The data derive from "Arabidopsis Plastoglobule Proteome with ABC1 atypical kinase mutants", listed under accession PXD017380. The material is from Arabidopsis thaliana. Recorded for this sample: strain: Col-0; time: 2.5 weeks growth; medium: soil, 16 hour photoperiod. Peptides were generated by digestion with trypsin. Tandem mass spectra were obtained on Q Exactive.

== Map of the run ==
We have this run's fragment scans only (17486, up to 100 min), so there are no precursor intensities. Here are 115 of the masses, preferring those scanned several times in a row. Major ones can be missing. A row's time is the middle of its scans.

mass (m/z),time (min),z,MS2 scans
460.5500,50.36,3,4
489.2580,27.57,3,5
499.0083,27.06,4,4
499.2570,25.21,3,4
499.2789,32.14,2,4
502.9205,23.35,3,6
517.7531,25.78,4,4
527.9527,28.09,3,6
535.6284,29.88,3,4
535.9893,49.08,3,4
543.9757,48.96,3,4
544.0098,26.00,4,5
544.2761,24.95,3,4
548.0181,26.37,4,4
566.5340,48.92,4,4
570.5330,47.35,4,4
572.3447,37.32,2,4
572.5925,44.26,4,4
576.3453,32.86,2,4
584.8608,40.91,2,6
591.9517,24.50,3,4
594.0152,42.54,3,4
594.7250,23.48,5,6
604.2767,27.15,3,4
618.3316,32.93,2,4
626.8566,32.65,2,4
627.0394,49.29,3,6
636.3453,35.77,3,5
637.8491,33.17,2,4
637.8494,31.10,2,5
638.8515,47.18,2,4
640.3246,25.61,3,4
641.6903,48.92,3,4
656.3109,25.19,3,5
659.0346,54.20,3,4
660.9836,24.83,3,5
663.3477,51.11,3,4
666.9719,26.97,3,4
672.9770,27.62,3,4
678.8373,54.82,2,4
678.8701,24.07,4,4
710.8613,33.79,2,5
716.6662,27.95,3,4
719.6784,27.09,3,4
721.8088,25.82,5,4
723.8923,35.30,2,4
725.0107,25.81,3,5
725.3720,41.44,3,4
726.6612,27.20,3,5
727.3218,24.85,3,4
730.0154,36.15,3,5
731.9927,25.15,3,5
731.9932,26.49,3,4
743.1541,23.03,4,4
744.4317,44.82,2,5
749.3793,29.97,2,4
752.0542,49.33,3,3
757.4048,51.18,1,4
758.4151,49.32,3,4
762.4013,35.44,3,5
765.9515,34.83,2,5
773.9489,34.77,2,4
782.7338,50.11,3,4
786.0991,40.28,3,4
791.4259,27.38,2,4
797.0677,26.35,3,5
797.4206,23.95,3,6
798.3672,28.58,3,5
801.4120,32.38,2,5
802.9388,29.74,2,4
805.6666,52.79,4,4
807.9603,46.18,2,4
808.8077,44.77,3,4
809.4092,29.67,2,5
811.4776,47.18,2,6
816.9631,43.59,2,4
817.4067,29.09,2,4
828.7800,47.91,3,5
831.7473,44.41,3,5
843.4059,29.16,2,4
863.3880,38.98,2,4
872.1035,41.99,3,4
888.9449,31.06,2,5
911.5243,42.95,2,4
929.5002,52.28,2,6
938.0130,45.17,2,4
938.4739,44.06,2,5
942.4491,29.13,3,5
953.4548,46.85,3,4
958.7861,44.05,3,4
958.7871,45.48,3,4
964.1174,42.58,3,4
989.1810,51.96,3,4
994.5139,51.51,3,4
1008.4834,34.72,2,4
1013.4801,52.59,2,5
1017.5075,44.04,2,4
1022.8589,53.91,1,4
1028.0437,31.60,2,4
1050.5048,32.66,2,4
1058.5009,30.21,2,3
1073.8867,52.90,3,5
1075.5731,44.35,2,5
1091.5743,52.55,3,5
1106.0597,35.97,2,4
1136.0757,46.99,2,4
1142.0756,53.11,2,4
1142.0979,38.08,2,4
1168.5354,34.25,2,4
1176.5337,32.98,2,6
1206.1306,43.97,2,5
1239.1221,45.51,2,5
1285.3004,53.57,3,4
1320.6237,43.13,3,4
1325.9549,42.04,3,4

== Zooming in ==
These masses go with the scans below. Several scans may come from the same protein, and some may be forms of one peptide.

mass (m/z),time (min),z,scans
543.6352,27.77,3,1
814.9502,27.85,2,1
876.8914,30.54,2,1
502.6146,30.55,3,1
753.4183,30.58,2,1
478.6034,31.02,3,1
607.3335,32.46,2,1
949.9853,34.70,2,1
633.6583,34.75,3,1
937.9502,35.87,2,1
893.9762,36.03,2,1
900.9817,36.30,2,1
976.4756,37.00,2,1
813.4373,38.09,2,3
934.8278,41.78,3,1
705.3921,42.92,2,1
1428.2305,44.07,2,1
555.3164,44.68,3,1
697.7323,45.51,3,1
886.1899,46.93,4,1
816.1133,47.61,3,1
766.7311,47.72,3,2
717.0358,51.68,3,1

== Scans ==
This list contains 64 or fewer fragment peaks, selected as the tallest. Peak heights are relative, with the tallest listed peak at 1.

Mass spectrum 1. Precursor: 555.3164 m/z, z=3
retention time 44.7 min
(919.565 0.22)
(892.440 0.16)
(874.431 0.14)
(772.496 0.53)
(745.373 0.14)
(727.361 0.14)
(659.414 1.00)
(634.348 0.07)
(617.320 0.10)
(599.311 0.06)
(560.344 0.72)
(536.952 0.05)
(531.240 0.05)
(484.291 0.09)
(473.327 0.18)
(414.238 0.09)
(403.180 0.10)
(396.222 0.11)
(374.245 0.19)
Peak annotations:
374.245  y4
560.344  y6
599.311  b6-H2O
617.320  b6
659.414  y7
727.361  b7-H2O
745.373  b7
772.496  y8
874.431  b8-H2O
892.440  b8
919.565  y9
Best candidate: TLSSLDQFLVSVGAVK
Assignment confidence: 0.90
Other contenders: none

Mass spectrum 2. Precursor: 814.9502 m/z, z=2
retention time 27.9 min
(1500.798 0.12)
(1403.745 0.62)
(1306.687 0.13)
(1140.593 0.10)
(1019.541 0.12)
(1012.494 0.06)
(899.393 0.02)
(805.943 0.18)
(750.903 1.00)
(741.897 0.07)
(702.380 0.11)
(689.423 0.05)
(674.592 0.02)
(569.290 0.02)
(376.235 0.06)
Peak annotations:
689.423  y7
702.380  y14(2+)
741.897  b15(2+)
750.903  y15(2+)
805.943  parent-H2O(2+)
1019.541  y10
1140.593  b11
1306.687  y13
1403.745  y14
1500.798  y15
Best candidate: KPPSSISNESLLASAK
Assignment confidence: 0.90
Other contenders: none

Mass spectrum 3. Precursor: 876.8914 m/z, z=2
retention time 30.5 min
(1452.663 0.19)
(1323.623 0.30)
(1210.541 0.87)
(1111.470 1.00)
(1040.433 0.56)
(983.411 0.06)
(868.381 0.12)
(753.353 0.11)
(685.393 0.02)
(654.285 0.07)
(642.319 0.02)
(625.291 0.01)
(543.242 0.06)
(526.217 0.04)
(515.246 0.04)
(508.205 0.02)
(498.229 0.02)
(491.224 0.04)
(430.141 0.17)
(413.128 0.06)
Peak annotations:
413.128  b4-NH3
491.224  y5
515.246  a5
526.217  b5-NH3
543.242  b5
625.291  b6-NH3
642.319  b6
654.285  y6
753.353  y7
868.381  y8
983.411  y9
1040.433  y10
1111.470  y11
1210.541  y12
1323.623  y13
1452.663  y14
Best candidate: NGEEIVAGDDVYGGSDR
Assignment confidence: 0.99
Other contenders: none

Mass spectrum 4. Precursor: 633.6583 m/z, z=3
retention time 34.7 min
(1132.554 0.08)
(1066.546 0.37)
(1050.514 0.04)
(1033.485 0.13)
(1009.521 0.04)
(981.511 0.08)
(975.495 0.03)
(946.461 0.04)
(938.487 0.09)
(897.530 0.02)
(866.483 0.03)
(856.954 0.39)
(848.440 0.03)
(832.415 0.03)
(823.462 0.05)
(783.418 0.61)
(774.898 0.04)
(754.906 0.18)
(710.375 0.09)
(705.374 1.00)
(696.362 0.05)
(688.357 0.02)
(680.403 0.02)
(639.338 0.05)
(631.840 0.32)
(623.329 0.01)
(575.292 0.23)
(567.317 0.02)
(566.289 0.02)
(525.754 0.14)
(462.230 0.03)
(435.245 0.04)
Peak annotations:
525.754  y9(2+)
566.289  y10-H2O(2+)
575.292  y10(2+)
623.329  y11-NH3(2+)
631.840  y11(2+)
688.357  y5-NH3
696.362  y12-H2O(2+)
705.374  y5
754.906  y13(2+)
774.898  y14-NH3(2+)
783.418  y14(2+)
832.415  y7-NH3
848.440  y15-NH3(2+)
856.954  y15(2+)
946.461  y8-NH3
1033.485  b10-NH3
1050.514  b10
1132.554  y10-NH3
Best candidate: GEFGVFLVSNGSNRPYR
Assignment confidence: 0.99
Other contenders: none

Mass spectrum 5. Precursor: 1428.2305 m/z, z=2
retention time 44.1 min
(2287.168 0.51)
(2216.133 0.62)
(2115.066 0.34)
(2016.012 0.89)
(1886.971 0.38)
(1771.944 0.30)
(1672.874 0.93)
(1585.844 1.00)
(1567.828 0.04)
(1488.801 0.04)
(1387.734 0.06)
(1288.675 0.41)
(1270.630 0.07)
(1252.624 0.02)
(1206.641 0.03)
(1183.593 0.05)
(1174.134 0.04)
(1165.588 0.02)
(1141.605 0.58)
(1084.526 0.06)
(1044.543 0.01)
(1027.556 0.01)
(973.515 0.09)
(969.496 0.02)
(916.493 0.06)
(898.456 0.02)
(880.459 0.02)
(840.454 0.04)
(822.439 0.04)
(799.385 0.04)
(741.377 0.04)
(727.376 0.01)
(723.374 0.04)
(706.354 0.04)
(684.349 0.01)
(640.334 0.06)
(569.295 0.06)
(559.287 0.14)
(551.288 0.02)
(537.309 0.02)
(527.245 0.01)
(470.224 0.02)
Peak annotations:
470.224  b5
551.288  b6-H2O
559.287  y5
569.295  b6
640.334  b7
706.354  y6
723.374  b8-H2O
741.377  b8
822.439  b9-H2O
840.454  b9
916.493  y8
969.496  b10
973.515  y9
1044.543  y10
1084.526  b11
1141.605  y11
1165.588  b12-H2O
1183.593  b12
1252.624  b13-H2O
1270.630  b13
1288.675  y12
1387.734  y13
1488.801  y14
1567.828  y15-H2O
1585.844  y15
1672.874  y16
1771.944  y17
1886.971  y18
2016.012  y19
2115.066  y20
2216.133  y21
2287.168  y22
Best candidate: LGDPSVATVEDVSPTVFPAGPLFPTEGR
Assignment confidence: 0.99
Other contenders: none

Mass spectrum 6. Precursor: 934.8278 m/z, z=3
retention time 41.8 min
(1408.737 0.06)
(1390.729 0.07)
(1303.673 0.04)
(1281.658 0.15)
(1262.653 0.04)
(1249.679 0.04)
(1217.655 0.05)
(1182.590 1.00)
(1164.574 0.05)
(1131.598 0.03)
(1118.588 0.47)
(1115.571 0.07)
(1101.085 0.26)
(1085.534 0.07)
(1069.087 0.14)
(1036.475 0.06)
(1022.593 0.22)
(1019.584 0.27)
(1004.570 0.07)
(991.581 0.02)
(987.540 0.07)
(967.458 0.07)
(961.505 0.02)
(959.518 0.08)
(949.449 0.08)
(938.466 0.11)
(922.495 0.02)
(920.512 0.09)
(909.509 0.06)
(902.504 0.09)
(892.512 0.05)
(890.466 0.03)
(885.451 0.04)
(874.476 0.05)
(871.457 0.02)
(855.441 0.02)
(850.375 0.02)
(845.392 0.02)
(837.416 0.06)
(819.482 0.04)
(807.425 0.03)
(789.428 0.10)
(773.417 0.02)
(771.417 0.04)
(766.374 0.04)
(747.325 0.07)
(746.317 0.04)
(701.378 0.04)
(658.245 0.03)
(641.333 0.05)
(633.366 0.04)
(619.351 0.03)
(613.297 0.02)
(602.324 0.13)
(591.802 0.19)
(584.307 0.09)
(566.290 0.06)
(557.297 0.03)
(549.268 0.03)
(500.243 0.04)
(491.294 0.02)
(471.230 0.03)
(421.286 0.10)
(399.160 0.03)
Peak annotations:
421.286  internal LPPL
584.307  b6-H2O
591.802  y11(2+)
633.366  internal PPLLPD
641.333  y12(2+)
766.374  y7
773.417  y8-CH4SO
837.416  y8
909.509  b9
938.466  y9
1022.593  b10
1069.087  y21-CH4SO(2+)
1085.534  y10
1101.085  y21(2+)
1118.588  y11-CH4SO
1164.574  y11-H2O
1182.590  y11
1217.655  b12-NH3
1281.658  y12
1390.729  b14-H2O
1408.737  b14
Best candidate: ATTTNLPPLLPDSSIVPFTAM[+15.9949]QSAVSK
Assignment confidence: 0.90
Other contenders: none

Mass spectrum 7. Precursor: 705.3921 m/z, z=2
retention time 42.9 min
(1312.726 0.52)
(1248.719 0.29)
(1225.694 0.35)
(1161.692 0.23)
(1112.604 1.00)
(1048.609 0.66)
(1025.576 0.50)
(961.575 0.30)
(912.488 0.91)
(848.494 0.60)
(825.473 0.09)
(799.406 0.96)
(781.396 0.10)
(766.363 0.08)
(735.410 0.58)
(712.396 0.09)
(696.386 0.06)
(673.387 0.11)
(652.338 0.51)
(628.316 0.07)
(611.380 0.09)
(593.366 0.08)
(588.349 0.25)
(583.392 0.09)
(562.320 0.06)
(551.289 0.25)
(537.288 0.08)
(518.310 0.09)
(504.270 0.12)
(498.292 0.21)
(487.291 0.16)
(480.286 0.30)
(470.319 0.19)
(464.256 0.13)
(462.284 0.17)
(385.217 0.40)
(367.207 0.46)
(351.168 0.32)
Peak annotations:
351.168  y3
464.256  y4
480.286  b5-H2O
487.291  y5-CH4SO
498.292  b5
551.289  y5
593.366  b6-H2O
611.380  b6
652.338  y6
696.386  parent-H2O(2+)
735.410  y7-CH4SO
781.396  y7-H2O
799.406  y7
848.494  y8-CH4SO
912.488  y8
961.575  y9-CH4SO
1025.576  y9
1048.609  y10-CH4SO
1112.604  y10
1161.692  y11-CH4SO
1225.694  y11
1248.719  y12-CH4SO
1312.726  y12
Best candidate: PSLSLLFTSLM[+15.9949]GK
Assignment confidence: 0.99
Other contenders: none

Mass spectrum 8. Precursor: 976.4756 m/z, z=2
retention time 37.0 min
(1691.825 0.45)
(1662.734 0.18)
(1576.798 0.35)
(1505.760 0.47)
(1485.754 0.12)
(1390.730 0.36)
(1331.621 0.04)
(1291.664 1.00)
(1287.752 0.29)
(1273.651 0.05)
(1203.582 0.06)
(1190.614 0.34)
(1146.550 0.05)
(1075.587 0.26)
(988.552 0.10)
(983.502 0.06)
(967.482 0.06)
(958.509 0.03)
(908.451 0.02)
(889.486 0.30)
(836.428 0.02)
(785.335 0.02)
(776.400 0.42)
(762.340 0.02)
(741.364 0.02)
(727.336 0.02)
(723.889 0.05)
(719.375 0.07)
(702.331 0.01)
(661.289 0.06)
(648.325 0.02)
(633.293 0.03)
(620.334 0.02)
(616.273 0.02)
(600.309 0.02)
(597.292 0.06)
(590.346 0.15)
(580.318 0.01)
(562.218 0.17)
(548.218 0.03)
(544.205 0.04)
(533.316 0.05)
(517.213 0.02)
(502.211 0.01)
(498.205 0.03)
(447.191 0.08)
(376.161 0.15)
Peak annotations:
447.191  b4
533.316  y4
544.205  b5-H2O
562.218  b5
597.292  b6-CH4SO
633.293  a6
661.289  b6
719.375  y6
762.340  b7
776.400  y7
889.486  y8
988.552  y9
1075.587  y10
1190.614  y11
1273.651  y12-H2O
1291.664  y12
1390.730  y13
1505.760  y14
1576.798  y15
1691.825  y16
Best candidate: M[+15.9949]LDADVTDSVIGEGC[+71.0371]VIK
Assignment confidence: 0.70
Other contenders: none

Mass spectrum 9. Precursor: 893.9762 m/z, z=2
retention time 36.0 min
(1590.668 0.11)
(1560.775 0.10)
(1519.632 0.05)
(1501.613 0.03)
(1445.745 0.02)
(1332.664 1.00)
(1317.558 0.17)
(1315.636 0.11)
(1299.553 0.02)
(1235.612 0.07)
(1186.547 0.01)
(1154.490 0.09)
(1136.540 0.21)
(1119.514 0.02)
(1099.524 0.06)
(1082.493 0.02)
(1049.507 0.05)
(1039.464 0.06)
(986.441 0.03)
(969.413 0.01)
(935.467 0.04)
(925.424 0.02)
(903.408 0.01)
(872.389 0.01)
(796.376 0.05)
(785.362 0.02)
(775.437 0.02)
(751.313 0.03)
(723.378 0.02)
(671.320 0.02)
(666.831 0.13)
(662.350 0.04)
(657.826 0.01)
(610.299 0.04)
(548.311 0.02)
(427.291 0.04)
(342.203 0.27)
Peak annotations:
342.203  b3
548.311  y5
657.826  y12-H2O(2+)
662.350  y6
666.831  y12(2+)
671.320  internal PVSNC[+57.0215]L
723.378  y13(2+)
775.437  y7
935.467  y8
1049.507  y9
1119.514  y10-NH3
1136.540  y10
1235.612  y11
1315.636  y12-NH3
1332.664  y12
1445.745  y13
1560.775  y14
Best candidate: LIDIPVSNC[+57.0215]LNSNISK
Assignment confidence: 0.99
Other contenders: none

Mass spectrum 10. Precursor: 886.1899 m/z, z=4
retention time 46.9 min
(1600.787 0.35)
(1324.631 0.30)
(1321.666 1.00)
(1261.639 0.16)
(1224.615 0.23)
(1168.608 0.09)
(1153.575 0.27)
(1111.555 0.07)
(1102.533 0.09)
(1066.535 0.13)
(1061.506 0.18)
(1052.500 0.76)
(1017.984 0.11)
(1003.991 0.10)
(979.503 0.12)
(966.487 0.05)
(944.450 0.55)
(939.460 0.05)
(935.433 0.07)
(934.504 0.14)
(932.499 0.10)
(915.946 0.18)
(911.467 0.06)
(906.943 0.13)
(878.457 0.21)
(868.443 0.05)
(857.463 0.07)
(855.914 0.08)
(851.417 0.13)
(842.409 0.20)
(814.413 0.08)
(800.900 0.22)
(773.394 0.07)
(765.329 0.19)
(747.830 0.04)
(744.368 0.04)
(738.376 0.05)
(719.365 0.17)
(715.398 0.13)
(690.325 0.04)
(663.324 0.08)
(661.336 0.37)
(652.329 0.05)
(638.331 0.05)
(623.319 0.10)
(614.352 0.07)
Peak annotations:
614.352  y6
652.329  y13-H2O(2+)
715.398  y7
719.365  b12(2+)
800.900  b13(2+)
842.409  b14-H2O(2+)
851.417  b14(2+)
878.457  y8
906.943  b15-H2O(2+)
911.467  b8
915.946  b15(2+)
935.433  b16-H2O(2+)
944.450  b16(2+)
979.503  y9
1017.984  b17(2+)
1052.500  b18-H2O(2+)
1061.506  b18(2+)
1066.535  y10
1153.575  y11
1224.615  y12
1321.666  y13
1324.631  b11
1600.787  b13
Best candidate: LSMESLIHHFELYTEGFSVPASSTYTAVEAPK
Assignment confidence: 0.99
Other contenders: none

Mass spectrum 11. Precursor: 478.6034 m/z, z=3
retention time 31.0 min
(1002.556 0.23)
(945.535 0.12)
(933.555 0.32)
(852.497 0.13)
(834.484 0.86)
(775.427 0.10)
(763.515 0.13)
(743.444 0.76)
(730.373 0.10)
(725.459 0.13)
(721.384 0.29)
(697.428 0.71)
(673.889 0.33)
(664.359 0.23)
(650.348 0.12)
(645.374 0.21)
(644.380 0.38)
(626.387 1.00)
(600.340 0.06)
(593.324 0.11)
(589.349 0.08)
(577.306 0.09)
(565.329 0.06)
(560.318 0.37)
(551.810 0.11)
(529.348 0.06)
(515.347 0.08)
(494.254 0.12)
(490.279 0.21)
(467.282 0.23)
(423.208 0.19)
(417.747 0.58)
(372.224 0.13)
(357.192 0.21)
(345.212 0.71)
Peak annotations:
345.212  y3
357.192  internal GLW
417.747  y8(2+)
467.282  y9(2+)
494.254  internal WVHA
551.810  y10-NH3(2+)
560.318  y10(2+)
626.387  y6
645.374  y12(2+)
673.889  y13(2+)
697.428  y7
834.484  y8
933.555  y9
Best candidate: SGGLWVHAPIAPTK
Assignment confidence: 0.99
Other contenders: none

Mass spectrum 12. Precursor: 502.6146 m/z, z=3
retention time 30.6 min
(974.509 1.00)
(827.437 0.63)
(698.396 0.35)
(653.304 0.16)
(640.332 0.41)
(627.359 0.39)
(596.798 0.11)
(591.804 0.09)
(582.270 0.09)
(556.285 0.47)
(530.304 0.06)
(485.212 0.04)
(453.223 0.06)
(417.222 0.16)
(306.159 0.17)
Peak annotations:
306.159  internal PAH
417.222  y4
453.223  internal PAHF
485.212  internal AHFE
530.304  y5
556.285  y10(2+)
582.270  internal PAHFE
591.804  y11(2+)
627.359  y6
640.332  y12(2+)
653.304  internal PAHFEA
698.396  y7
827.437  y8
974.509  y9
Best candidate: IIPAHFEAPINAGR
Assignment confidence: 0.99
Other contenders: none

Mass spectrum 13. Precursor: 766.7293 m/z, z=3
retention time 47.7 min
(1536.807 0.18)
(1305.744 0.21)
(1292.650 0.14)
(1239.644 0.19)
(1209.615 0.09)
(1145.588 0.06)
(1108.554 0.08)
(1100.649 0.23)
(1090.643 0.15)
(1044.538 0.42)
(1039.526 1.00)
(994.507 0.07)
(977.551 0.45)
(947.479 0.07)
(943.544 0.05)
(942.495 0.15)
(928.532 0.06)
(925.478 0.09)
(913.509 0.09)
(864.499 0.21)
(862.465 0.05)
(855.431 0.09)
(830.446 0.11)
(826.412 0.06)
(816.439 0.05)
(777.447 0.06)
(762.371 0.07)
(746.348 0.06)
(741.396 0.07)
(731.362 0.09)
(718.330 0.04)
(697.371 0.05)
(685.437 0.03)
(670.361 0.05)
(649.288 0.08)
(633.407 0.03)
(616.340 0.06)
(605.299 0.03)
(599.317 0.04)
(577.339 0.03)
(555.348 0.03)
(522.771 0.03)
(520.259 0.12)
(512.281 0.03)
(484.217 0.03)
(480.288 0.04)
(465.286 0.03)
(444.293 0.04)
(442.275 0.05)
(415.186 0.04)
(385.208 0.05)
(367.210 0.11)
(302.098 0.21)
Peak annotations:
302.098  b3
385.208  internal PSIS
415.186  b4
512.281  y4
520.259  y10(2+)
599.317  y5
649.288  b6
670.361  y6
741.396  y7
762.371  b7
816.439  y16-H2O(2+)
855.431  y8
942.495  y18(2+)
1039.526  y10
1239.644  y12
1536.807  y15
Best candidate: DDALSFIPSISLPSNAASFAFK
Assignment confidence: 0.99
Other contenders: none

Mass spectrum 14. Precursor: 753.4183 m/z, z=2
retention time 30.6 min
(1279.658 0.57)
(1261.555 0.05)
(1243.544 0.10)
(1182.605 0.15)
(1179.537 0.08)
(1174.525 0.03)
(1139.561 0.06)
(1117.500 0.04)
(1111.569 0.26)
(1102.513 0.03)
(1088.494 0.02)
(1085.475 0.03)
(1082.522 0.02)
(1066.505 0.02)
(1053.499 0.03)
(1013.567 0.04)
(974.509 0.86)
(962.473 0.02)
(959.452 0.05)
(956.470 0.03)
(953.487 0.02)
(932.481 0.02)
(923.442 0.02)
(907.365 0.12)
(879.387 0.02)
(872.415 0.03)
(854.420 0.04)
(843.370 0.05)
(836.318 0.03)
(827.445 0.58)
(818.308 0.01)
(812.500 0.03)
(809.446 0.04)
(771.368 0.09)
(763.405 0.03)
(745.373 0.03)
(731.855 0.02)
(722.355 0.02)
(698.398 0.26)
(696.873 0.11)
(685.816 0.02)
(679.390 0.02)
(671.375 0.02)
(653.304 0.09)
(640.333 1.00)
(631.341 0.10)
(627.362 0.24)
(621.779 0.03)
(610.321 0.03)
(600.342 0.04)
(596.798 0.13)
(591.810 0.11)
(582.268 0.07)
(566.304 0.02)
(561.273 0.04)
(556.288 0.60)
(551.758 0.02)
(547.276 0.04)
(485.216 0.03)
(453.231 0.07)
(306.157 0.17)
Same neutral mass as scan 12, in a different charge state and at about the same time. The peaks in common include that scan's y6, y7, y8, y9, y10(2+), y11(2+) and y12(2+).
Peak annotations:
306.157  internal PAH
485.216  internal AHFE
556.288  y10(2+)
582.268  internal PAHFE
591.810  y11(2+)
627.362  y6
640.333  y12(2+)
653.304  internal PAHFEA
679.390  b6
696.873  y13(2+)
698.398  y7
827.445  y8
974.509  y9
1111.569  y10
1182.605  y11
1279.658  y12
Best candidate: IIPAHFEAPINAGR
Assignment confidence: 0.99
Other contenders: none

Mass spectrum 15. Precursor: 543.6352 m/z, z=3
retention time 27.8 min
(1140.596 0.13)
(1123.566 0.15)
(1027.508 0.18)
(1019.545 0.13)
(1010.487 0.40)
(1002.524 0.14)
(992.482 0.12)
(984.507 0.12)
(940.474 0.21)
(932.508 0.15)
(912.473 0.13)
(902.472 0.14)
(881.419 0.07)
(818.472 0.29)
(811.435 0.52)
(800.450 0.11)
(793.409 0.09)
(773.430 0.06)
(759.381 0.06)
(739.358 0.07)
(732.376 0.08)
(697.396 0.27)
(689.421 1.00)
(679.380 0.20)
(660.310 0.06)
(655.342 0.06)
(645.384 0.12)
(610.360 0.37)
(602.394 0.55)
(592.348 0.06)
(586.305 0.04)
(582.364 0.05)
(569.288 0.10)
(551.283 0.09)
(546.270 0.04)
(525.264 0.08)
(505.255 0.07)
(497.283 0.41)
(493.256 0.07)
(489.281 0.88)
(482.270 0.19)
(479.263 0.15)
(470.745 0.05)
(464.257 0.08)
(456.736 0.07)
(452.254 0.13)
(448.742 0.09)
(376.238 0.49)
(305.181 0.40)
The same neutral mass as scan 2, in a different charge state and at about the same time. Shared peaks include scan 2's b11, y7 and y10.
Peak annotations:
305.181  y3
470.745  b9(2+)
479.263  b5-H2O
497.283  b5
505.255  b10-H2O(2+)
582.364  a6
592.348  b6-H2O
602.394  y6
610.360  b6
679.380  b7-H2O
689.421  y7
697.396  b7
793.409  b8-H2O
800.450  y8-H2O
811.435  b8
818.472  y8
932.508  y9
940.474  b9
1002.524  y10-NH3
1010.487  b10-NH3
1019.545  y10
1027.508  b10
1123.566  b11-NH3
1140.596  b11
Best candidate: KPPSSISNESLLASAK
Assignment confidence: 0.90
Other contenders: none

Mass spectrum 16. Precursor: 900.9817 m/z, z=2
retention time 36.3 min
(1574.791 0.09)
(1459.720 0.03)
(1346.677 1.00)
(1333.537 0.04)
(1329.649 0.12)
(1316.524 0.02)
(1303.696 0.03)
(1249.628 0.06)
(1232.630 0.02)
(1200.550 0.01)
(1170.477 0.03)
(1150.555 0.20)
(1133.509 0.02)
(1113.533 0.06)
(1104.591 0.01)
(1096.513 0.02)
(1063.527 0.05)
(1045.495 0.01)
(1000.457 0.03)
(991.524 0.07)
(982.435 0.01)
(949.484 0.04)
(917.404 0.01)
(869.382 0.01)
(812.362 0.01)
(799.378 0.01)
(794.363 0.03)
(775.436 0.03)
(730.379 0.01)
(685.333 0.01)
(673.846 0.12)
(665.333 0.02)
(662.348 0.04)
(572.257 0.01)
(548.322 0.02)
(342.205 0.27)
Relative to scan 9, the neutral mass is about 14.01 Da heavier. The peaks in common include scan 9's b3, y6 and y7. Shifted by that mass: that scan's y8 to 949.484, y9 to 1063.527, y10 to 1150.555, y11 to 1249.628, y12 to 1346.677.
Peak annotations:
342.205  b3
572.257  internal PVSNC[+71.0371]
662.348  y6
665.333  y12-NH3(2+)
673.846  y12(2+)
685.333  internal PVSNC[+71.0371]L
730.379  y13(2+)
775.436  y7
949.484  y8
1045.495  y9-H2O
1063.527  y9
1150.555  y10
1249.628  y11
1329.649  y12-NH3
1346.677  y12
1574.791  y14
Best candidate: LIDIPVSNC[+71.0371]LNSNISK
Assignment confidence: 0.90
Other contenders: none

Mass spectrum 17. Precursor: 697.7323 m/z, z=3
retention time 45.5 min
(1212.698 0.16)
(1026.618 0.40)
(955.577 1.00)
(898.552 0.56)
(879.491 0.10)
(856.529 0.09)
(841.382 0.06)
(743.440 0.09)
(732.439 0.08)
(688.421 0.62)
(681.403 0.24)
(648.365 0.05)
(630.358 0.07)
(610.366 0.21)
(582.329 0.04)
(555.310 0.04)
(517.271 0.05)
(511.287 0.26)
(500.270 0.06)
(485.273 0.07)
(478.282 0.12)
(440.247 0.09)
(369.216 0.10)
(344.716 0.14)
Peak annotations:
344.716  y6(2+)
369.216  b4
440.247  b5
478.282  y4
511.287  b6
610.366  b7
648.365  y12-H2O(2+)
681.403  b8
688.421  y6
879.491  b10
898.552  y8
955.577  y9
1026.618  y10
1212.698  y11
Best candidate: PSAIAAVAPTWAGPLPIVFGR
Assignment confidence: 0.99
Other contenders: none

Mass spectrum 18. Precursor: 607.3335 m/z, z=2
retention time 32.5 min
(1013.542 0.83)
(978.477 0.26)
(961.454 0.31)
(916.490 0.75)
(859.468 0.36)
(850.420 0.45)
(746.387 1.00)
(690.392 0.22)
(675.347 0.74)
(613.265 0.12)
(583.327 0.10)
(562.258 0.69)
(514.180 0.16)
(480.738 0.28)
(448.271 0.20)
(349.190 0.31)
Peak annotations:
562.258  y5
675.347  y6
746.387  y7
859.468  y8
916.490  y9
1013.542  y10
Best candidate: SLPGLAISQDGR
Assignment confidence: 0.99
Other contenders: none
Likely also present: SFQC[+57.0215]ELVMAK [z=2] - y3 349.190, y6 690.392, y7 850.420, y8 978.477

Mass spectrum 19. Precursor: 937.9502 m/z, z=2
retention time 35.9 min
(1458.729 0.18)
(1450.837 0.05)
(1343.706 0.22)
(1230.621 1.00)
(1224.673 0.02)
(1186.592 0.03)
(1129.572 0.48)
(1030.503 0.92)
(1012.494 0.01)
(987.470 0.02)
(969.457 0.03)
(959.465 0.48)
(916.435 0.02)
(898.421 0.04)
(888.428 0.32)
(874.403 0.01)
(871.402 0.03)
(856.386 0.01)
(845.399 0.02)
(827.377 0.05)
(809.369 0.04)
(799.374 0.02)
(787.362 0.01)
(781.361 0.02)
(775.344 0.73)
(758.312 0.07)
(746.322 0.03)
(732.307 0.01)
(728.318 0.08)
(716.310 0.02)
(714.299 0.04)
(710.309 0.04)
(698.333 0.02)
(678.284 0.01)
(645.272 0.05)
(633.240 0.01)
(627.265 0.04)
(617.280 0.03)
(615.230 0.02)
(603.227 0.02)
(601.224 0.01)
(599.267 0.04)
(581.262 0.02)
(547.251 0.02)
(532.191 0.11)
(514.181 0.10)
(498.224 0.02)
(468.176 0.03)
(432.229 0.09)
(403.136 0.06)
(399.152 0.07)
Peak annotations:
399.152  b4-H2O
514.181  b5-H2O
532.191  b5
547.251  y4
617.280  a6
627.265  b6-H2O
645.272  b6
678.284  y5
728.318  b7-H2O
746.322  b7
758.312  y6-NH3
775.344  y6
827.377  b8-H2O
845.399  b8
871.402  y7-NH3
888.428  y7
898.421  b9-H2O
916.435  b9
959.465  y8
969.457  b10-H2O
987.470  b10
1012.494  y9-H2O
1030.503  y9
1129.572  y10
1230.621  y11
1343.706  y12
1458.729  y13
Best candidate: ETDADITVAALPMDEQR
Assignment confidence: 0.99
Other contenders: none

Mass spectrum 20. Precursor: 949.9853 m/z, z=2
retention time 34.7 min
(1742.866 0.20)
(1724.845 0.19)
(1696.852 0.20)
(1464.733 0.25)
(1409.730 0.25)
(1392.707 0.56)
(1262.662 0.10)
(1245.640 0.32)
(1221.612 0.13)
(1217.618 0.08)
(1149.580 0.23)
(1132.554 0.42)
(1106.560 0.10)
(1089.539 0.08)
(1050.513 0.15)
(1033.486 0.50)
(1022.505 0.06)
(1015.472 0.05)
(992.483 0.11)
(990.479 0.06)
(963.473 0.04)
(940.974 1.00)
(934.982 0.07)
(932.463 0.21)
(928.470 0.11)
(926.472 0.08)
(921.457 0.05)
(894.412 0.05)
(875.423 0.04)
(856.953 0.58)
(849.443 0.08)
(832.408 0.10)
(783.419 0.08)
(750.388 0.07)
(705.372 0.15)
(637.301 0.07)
Same neutral mass as scan 4, in a different charge state and at about the same time. Shared peaks include scan 4's b10, y5, y14(2+) and y15(2+).
Peak annotations:
637.301  b6
705.372  y5
750.388  b7
783.419  y14(2+)
832.408  y7-NH3
849.443  b8
856.953  y15(2+)
921.457  y16(2+)
940.974  parent-H2O(2+)
963.473  y8
1033.486  b10-NH3
1050.513  b10
1089.539  b11-H2O
1132.554  y10-NH3
1149.580  y10
1245.640  y11-NH3
1262.662  y11
1392.707  y12-NH3
1409.730  y12
1464.733  b14
1696.852  a16
1724.845  b16
Best candidate: GEFGVFLVSNGSNRPYR
Assignment confidence: 0.99
Other contenders: none

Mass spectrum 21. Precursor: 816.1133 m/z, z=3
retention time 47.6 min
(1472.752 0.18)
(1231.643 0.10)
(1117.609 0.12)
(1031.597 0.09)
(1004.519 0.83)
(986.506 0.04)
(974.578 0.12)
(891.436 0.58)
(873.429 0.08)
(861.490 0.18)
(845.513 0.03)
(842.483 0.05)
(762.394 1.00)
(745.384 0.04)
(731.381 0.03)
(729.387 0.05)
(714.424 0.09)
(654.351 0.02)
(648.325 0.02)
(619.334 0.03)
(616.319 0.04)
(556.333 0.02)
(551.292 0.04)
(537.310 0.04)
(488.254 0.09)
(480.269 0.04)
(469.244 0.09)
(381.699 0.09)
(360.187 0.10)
Peak annotations:
381.699  y7(2+)
488.254  b4
551.292  y5
616.319  y11(2+)
654.351  internal PSNLLE
714.424  b6
762.394  y7
861.490  b7
873.429  y8-H2O
891.436  y8
974.578  b8
986.506  y9-H2O
1004.519  y9
1031.597  b9
1117.609  y10
1231.643  y11
1472.752  y14
Best candidate: M[+15.9949]VLQILFLGPSNLLEPNASFAR
Assignment confidence: 0.99
Other contenders: none

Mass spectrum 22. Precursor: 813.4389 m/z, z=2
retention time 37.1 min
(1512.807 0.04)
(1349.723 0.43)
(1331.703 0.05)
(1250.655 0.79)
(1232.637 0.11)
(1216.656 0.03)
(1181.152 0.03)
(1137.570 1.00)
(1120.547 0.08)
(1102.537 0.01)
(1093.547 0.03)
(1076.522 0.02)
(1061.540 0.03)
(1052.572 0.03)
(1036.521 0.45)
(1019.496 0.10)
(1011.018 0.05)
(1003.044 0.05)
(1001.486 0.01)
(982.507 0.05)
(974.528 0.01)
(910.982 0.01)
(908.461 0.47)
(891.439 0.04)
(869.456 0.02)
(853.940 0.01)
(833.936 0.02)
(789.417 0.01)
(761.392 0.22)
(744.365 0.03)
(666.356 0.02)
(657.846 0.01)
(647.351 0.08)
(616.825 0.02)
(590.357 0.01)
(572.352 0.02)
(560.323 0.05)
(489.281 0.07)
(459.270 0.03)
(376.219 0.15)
Peak annotations:
489.281  y4
560.323  y5
572.352  b5-H2O
590.357  b5
616.825  y11-H2O(2+)
647.351  y6
666.356  y12-H2O(2+)
744.365  y7-NH3
761.392  y7
891.439  y8-NH3
908.461  y8
1019.496  y9-NH3
1036.521  y9
1137.570  y10
1232.637  y11-H2O
1250.655  y11
1331.703  y12-H2O
1349.723  y12
Best candidate: IYVLTQFNSASLNR
Assignment confidence: 0.99
Other contenders: none

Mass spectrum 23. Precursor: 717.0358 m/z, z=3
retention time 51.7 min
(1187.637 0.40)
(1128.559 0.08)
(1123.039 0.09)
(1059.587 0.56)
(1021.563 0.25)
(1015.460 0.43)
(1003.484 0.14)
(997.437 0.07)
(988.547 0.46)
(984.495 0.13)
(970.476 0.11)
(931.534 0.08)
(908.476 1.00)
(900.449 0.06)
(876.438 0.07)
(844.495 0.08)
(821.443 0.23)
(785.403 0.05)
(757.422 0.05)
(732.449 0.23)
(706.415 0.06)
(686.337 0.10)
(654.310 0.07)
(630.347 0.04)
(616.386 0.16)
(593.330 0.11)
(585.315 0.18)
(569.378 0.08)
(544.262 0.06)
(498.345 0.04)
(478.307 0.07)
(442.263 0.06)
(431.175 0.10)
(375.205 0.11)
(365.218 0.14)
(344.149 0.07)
Peak annotations:
344.149  internal EDV
365.218  y3
431.175  internal SDLD
442.263  b5
478.307  y4
593.330  y5
686.337  b7
706.415  y6
785.403  b8
821.443  y7
900.449  b9
908.476  y8
997.437  b10-H2O
1015.460  b10
1021.563  y9
1128.559  b11
Best candidate: ISAGIEDVDDLISDLDIAFK
Assignment confidence: 0.99
Other contenders: none

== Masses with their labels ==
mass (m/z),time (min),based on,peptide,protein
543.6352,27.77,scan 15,KPPSSISNESLLASAK,hypothetical protein (A0A7G2EEM9)
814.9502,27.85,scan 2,KPPSSISNESLLASAK,hypothetical protein (A0A7G2EEM9)
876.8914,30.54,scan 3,NGEEIVAGDDVYGGSDR,At3g57050
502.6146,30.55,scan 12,IIPAHFEAPINAGR,hypothetical protein (A0A7G2EEM9)
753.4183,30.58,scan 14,IIPAHFEAPINAGR,hypothetical protein (A0A7G2EEM9)
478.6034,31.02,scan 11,SGGLWVHAPIAPTK,hypothetical protein (A0A7G2EEM9)
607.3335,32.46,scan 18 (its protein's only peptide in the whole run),SLPGLAISQDGR,T24P13.14 (Q9LQX6) (rests on one peptide)
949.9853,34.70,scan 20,GEFGVFLVSNGSNRPYR,NAD7
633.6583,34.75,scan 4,GEFGVFLVSNGSNRPYR,NAD7
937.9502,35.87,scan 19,ETDADITVAALPMDEQR,APS1
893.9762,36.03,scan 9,LIDIPVSNC[+57.0215]LNSNISK,APS1
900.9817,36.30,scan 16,LIDIPVSNC[+71.0371]LNSNISK,APS1
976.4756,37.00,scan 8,M[+15.9949]LDADVTDSVIGEGC[+71.0371]VIK (uncertain),"APS1, if the peptide is right"
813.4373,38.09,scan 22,IYVLTQFNSASLNR,APS1
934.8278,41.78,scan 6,ATTTNLPPLLPDSSIVPFTAM[+15.9949]QSAVSK,LTA2
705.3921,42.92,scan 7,PSLSLLFTSLM[+15.9949]GK,hypothetical protein (A0A7G2EEM9)
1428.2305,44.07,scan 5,LGDPSVATVEDVSPTVFPAGPLFPTEGR,DEGP8
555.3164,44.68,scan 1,TLSSLDQFLVSVGAVK,hypothetical protein (A0A7G2EEM9)
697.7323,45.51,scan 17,PSAIAAVAPTWAGPLPIVFGR,hypothetical protein (A0A7G2E7B3)
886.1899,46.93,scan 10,LSMESLIHHFELYTEGFSVPASSTYTAVEAPK,NAD7
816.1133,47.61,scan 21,M[+15.9949]VLQILFLGPSNLLEPNASFAR,hypothetical protein (A0A7G2EEM9)
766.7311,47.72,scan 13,DDALSFIPSISLPSNAASFAFK,OEP37
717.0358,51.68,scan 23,ISAGIEDVDDLISDLDIAFK,At3g57050

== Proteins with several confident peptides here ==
- Scans 1, 2, 7, 11, 12, 14, 15 and 21: 6 peptides of hypothetical protein (AT9943_LOCUS9770, A0A7G2EEM9). These scans cover residues 131-144, 264-279, 312-333, 372-385, 407-419 and 431-446 of its 515 residues.
- Scans 3 and 23: 2 peptides of Cystathionine beta-lyase, chloroplastic (At3g57050, P53780). These scans cover residues 170-186 and 441-460 of its 464 residues.
- Scans 4, 10 and 20: 2 peptides of NADH dehydrogenase [ubiquinone] iron-sulfur protein 2 (NAD7, P93306). These scans cover residues 304-352 of its 394 residues.
- Scans 9, 16, 19 and 22: 3 peptides of Glucose-1-phosphate adenylyltransferase small subunit, chloroplastic (APS1, P55228). These scans cover residues 123-152 and 230-246 of its 520 residues. Scan 8 may belong here too.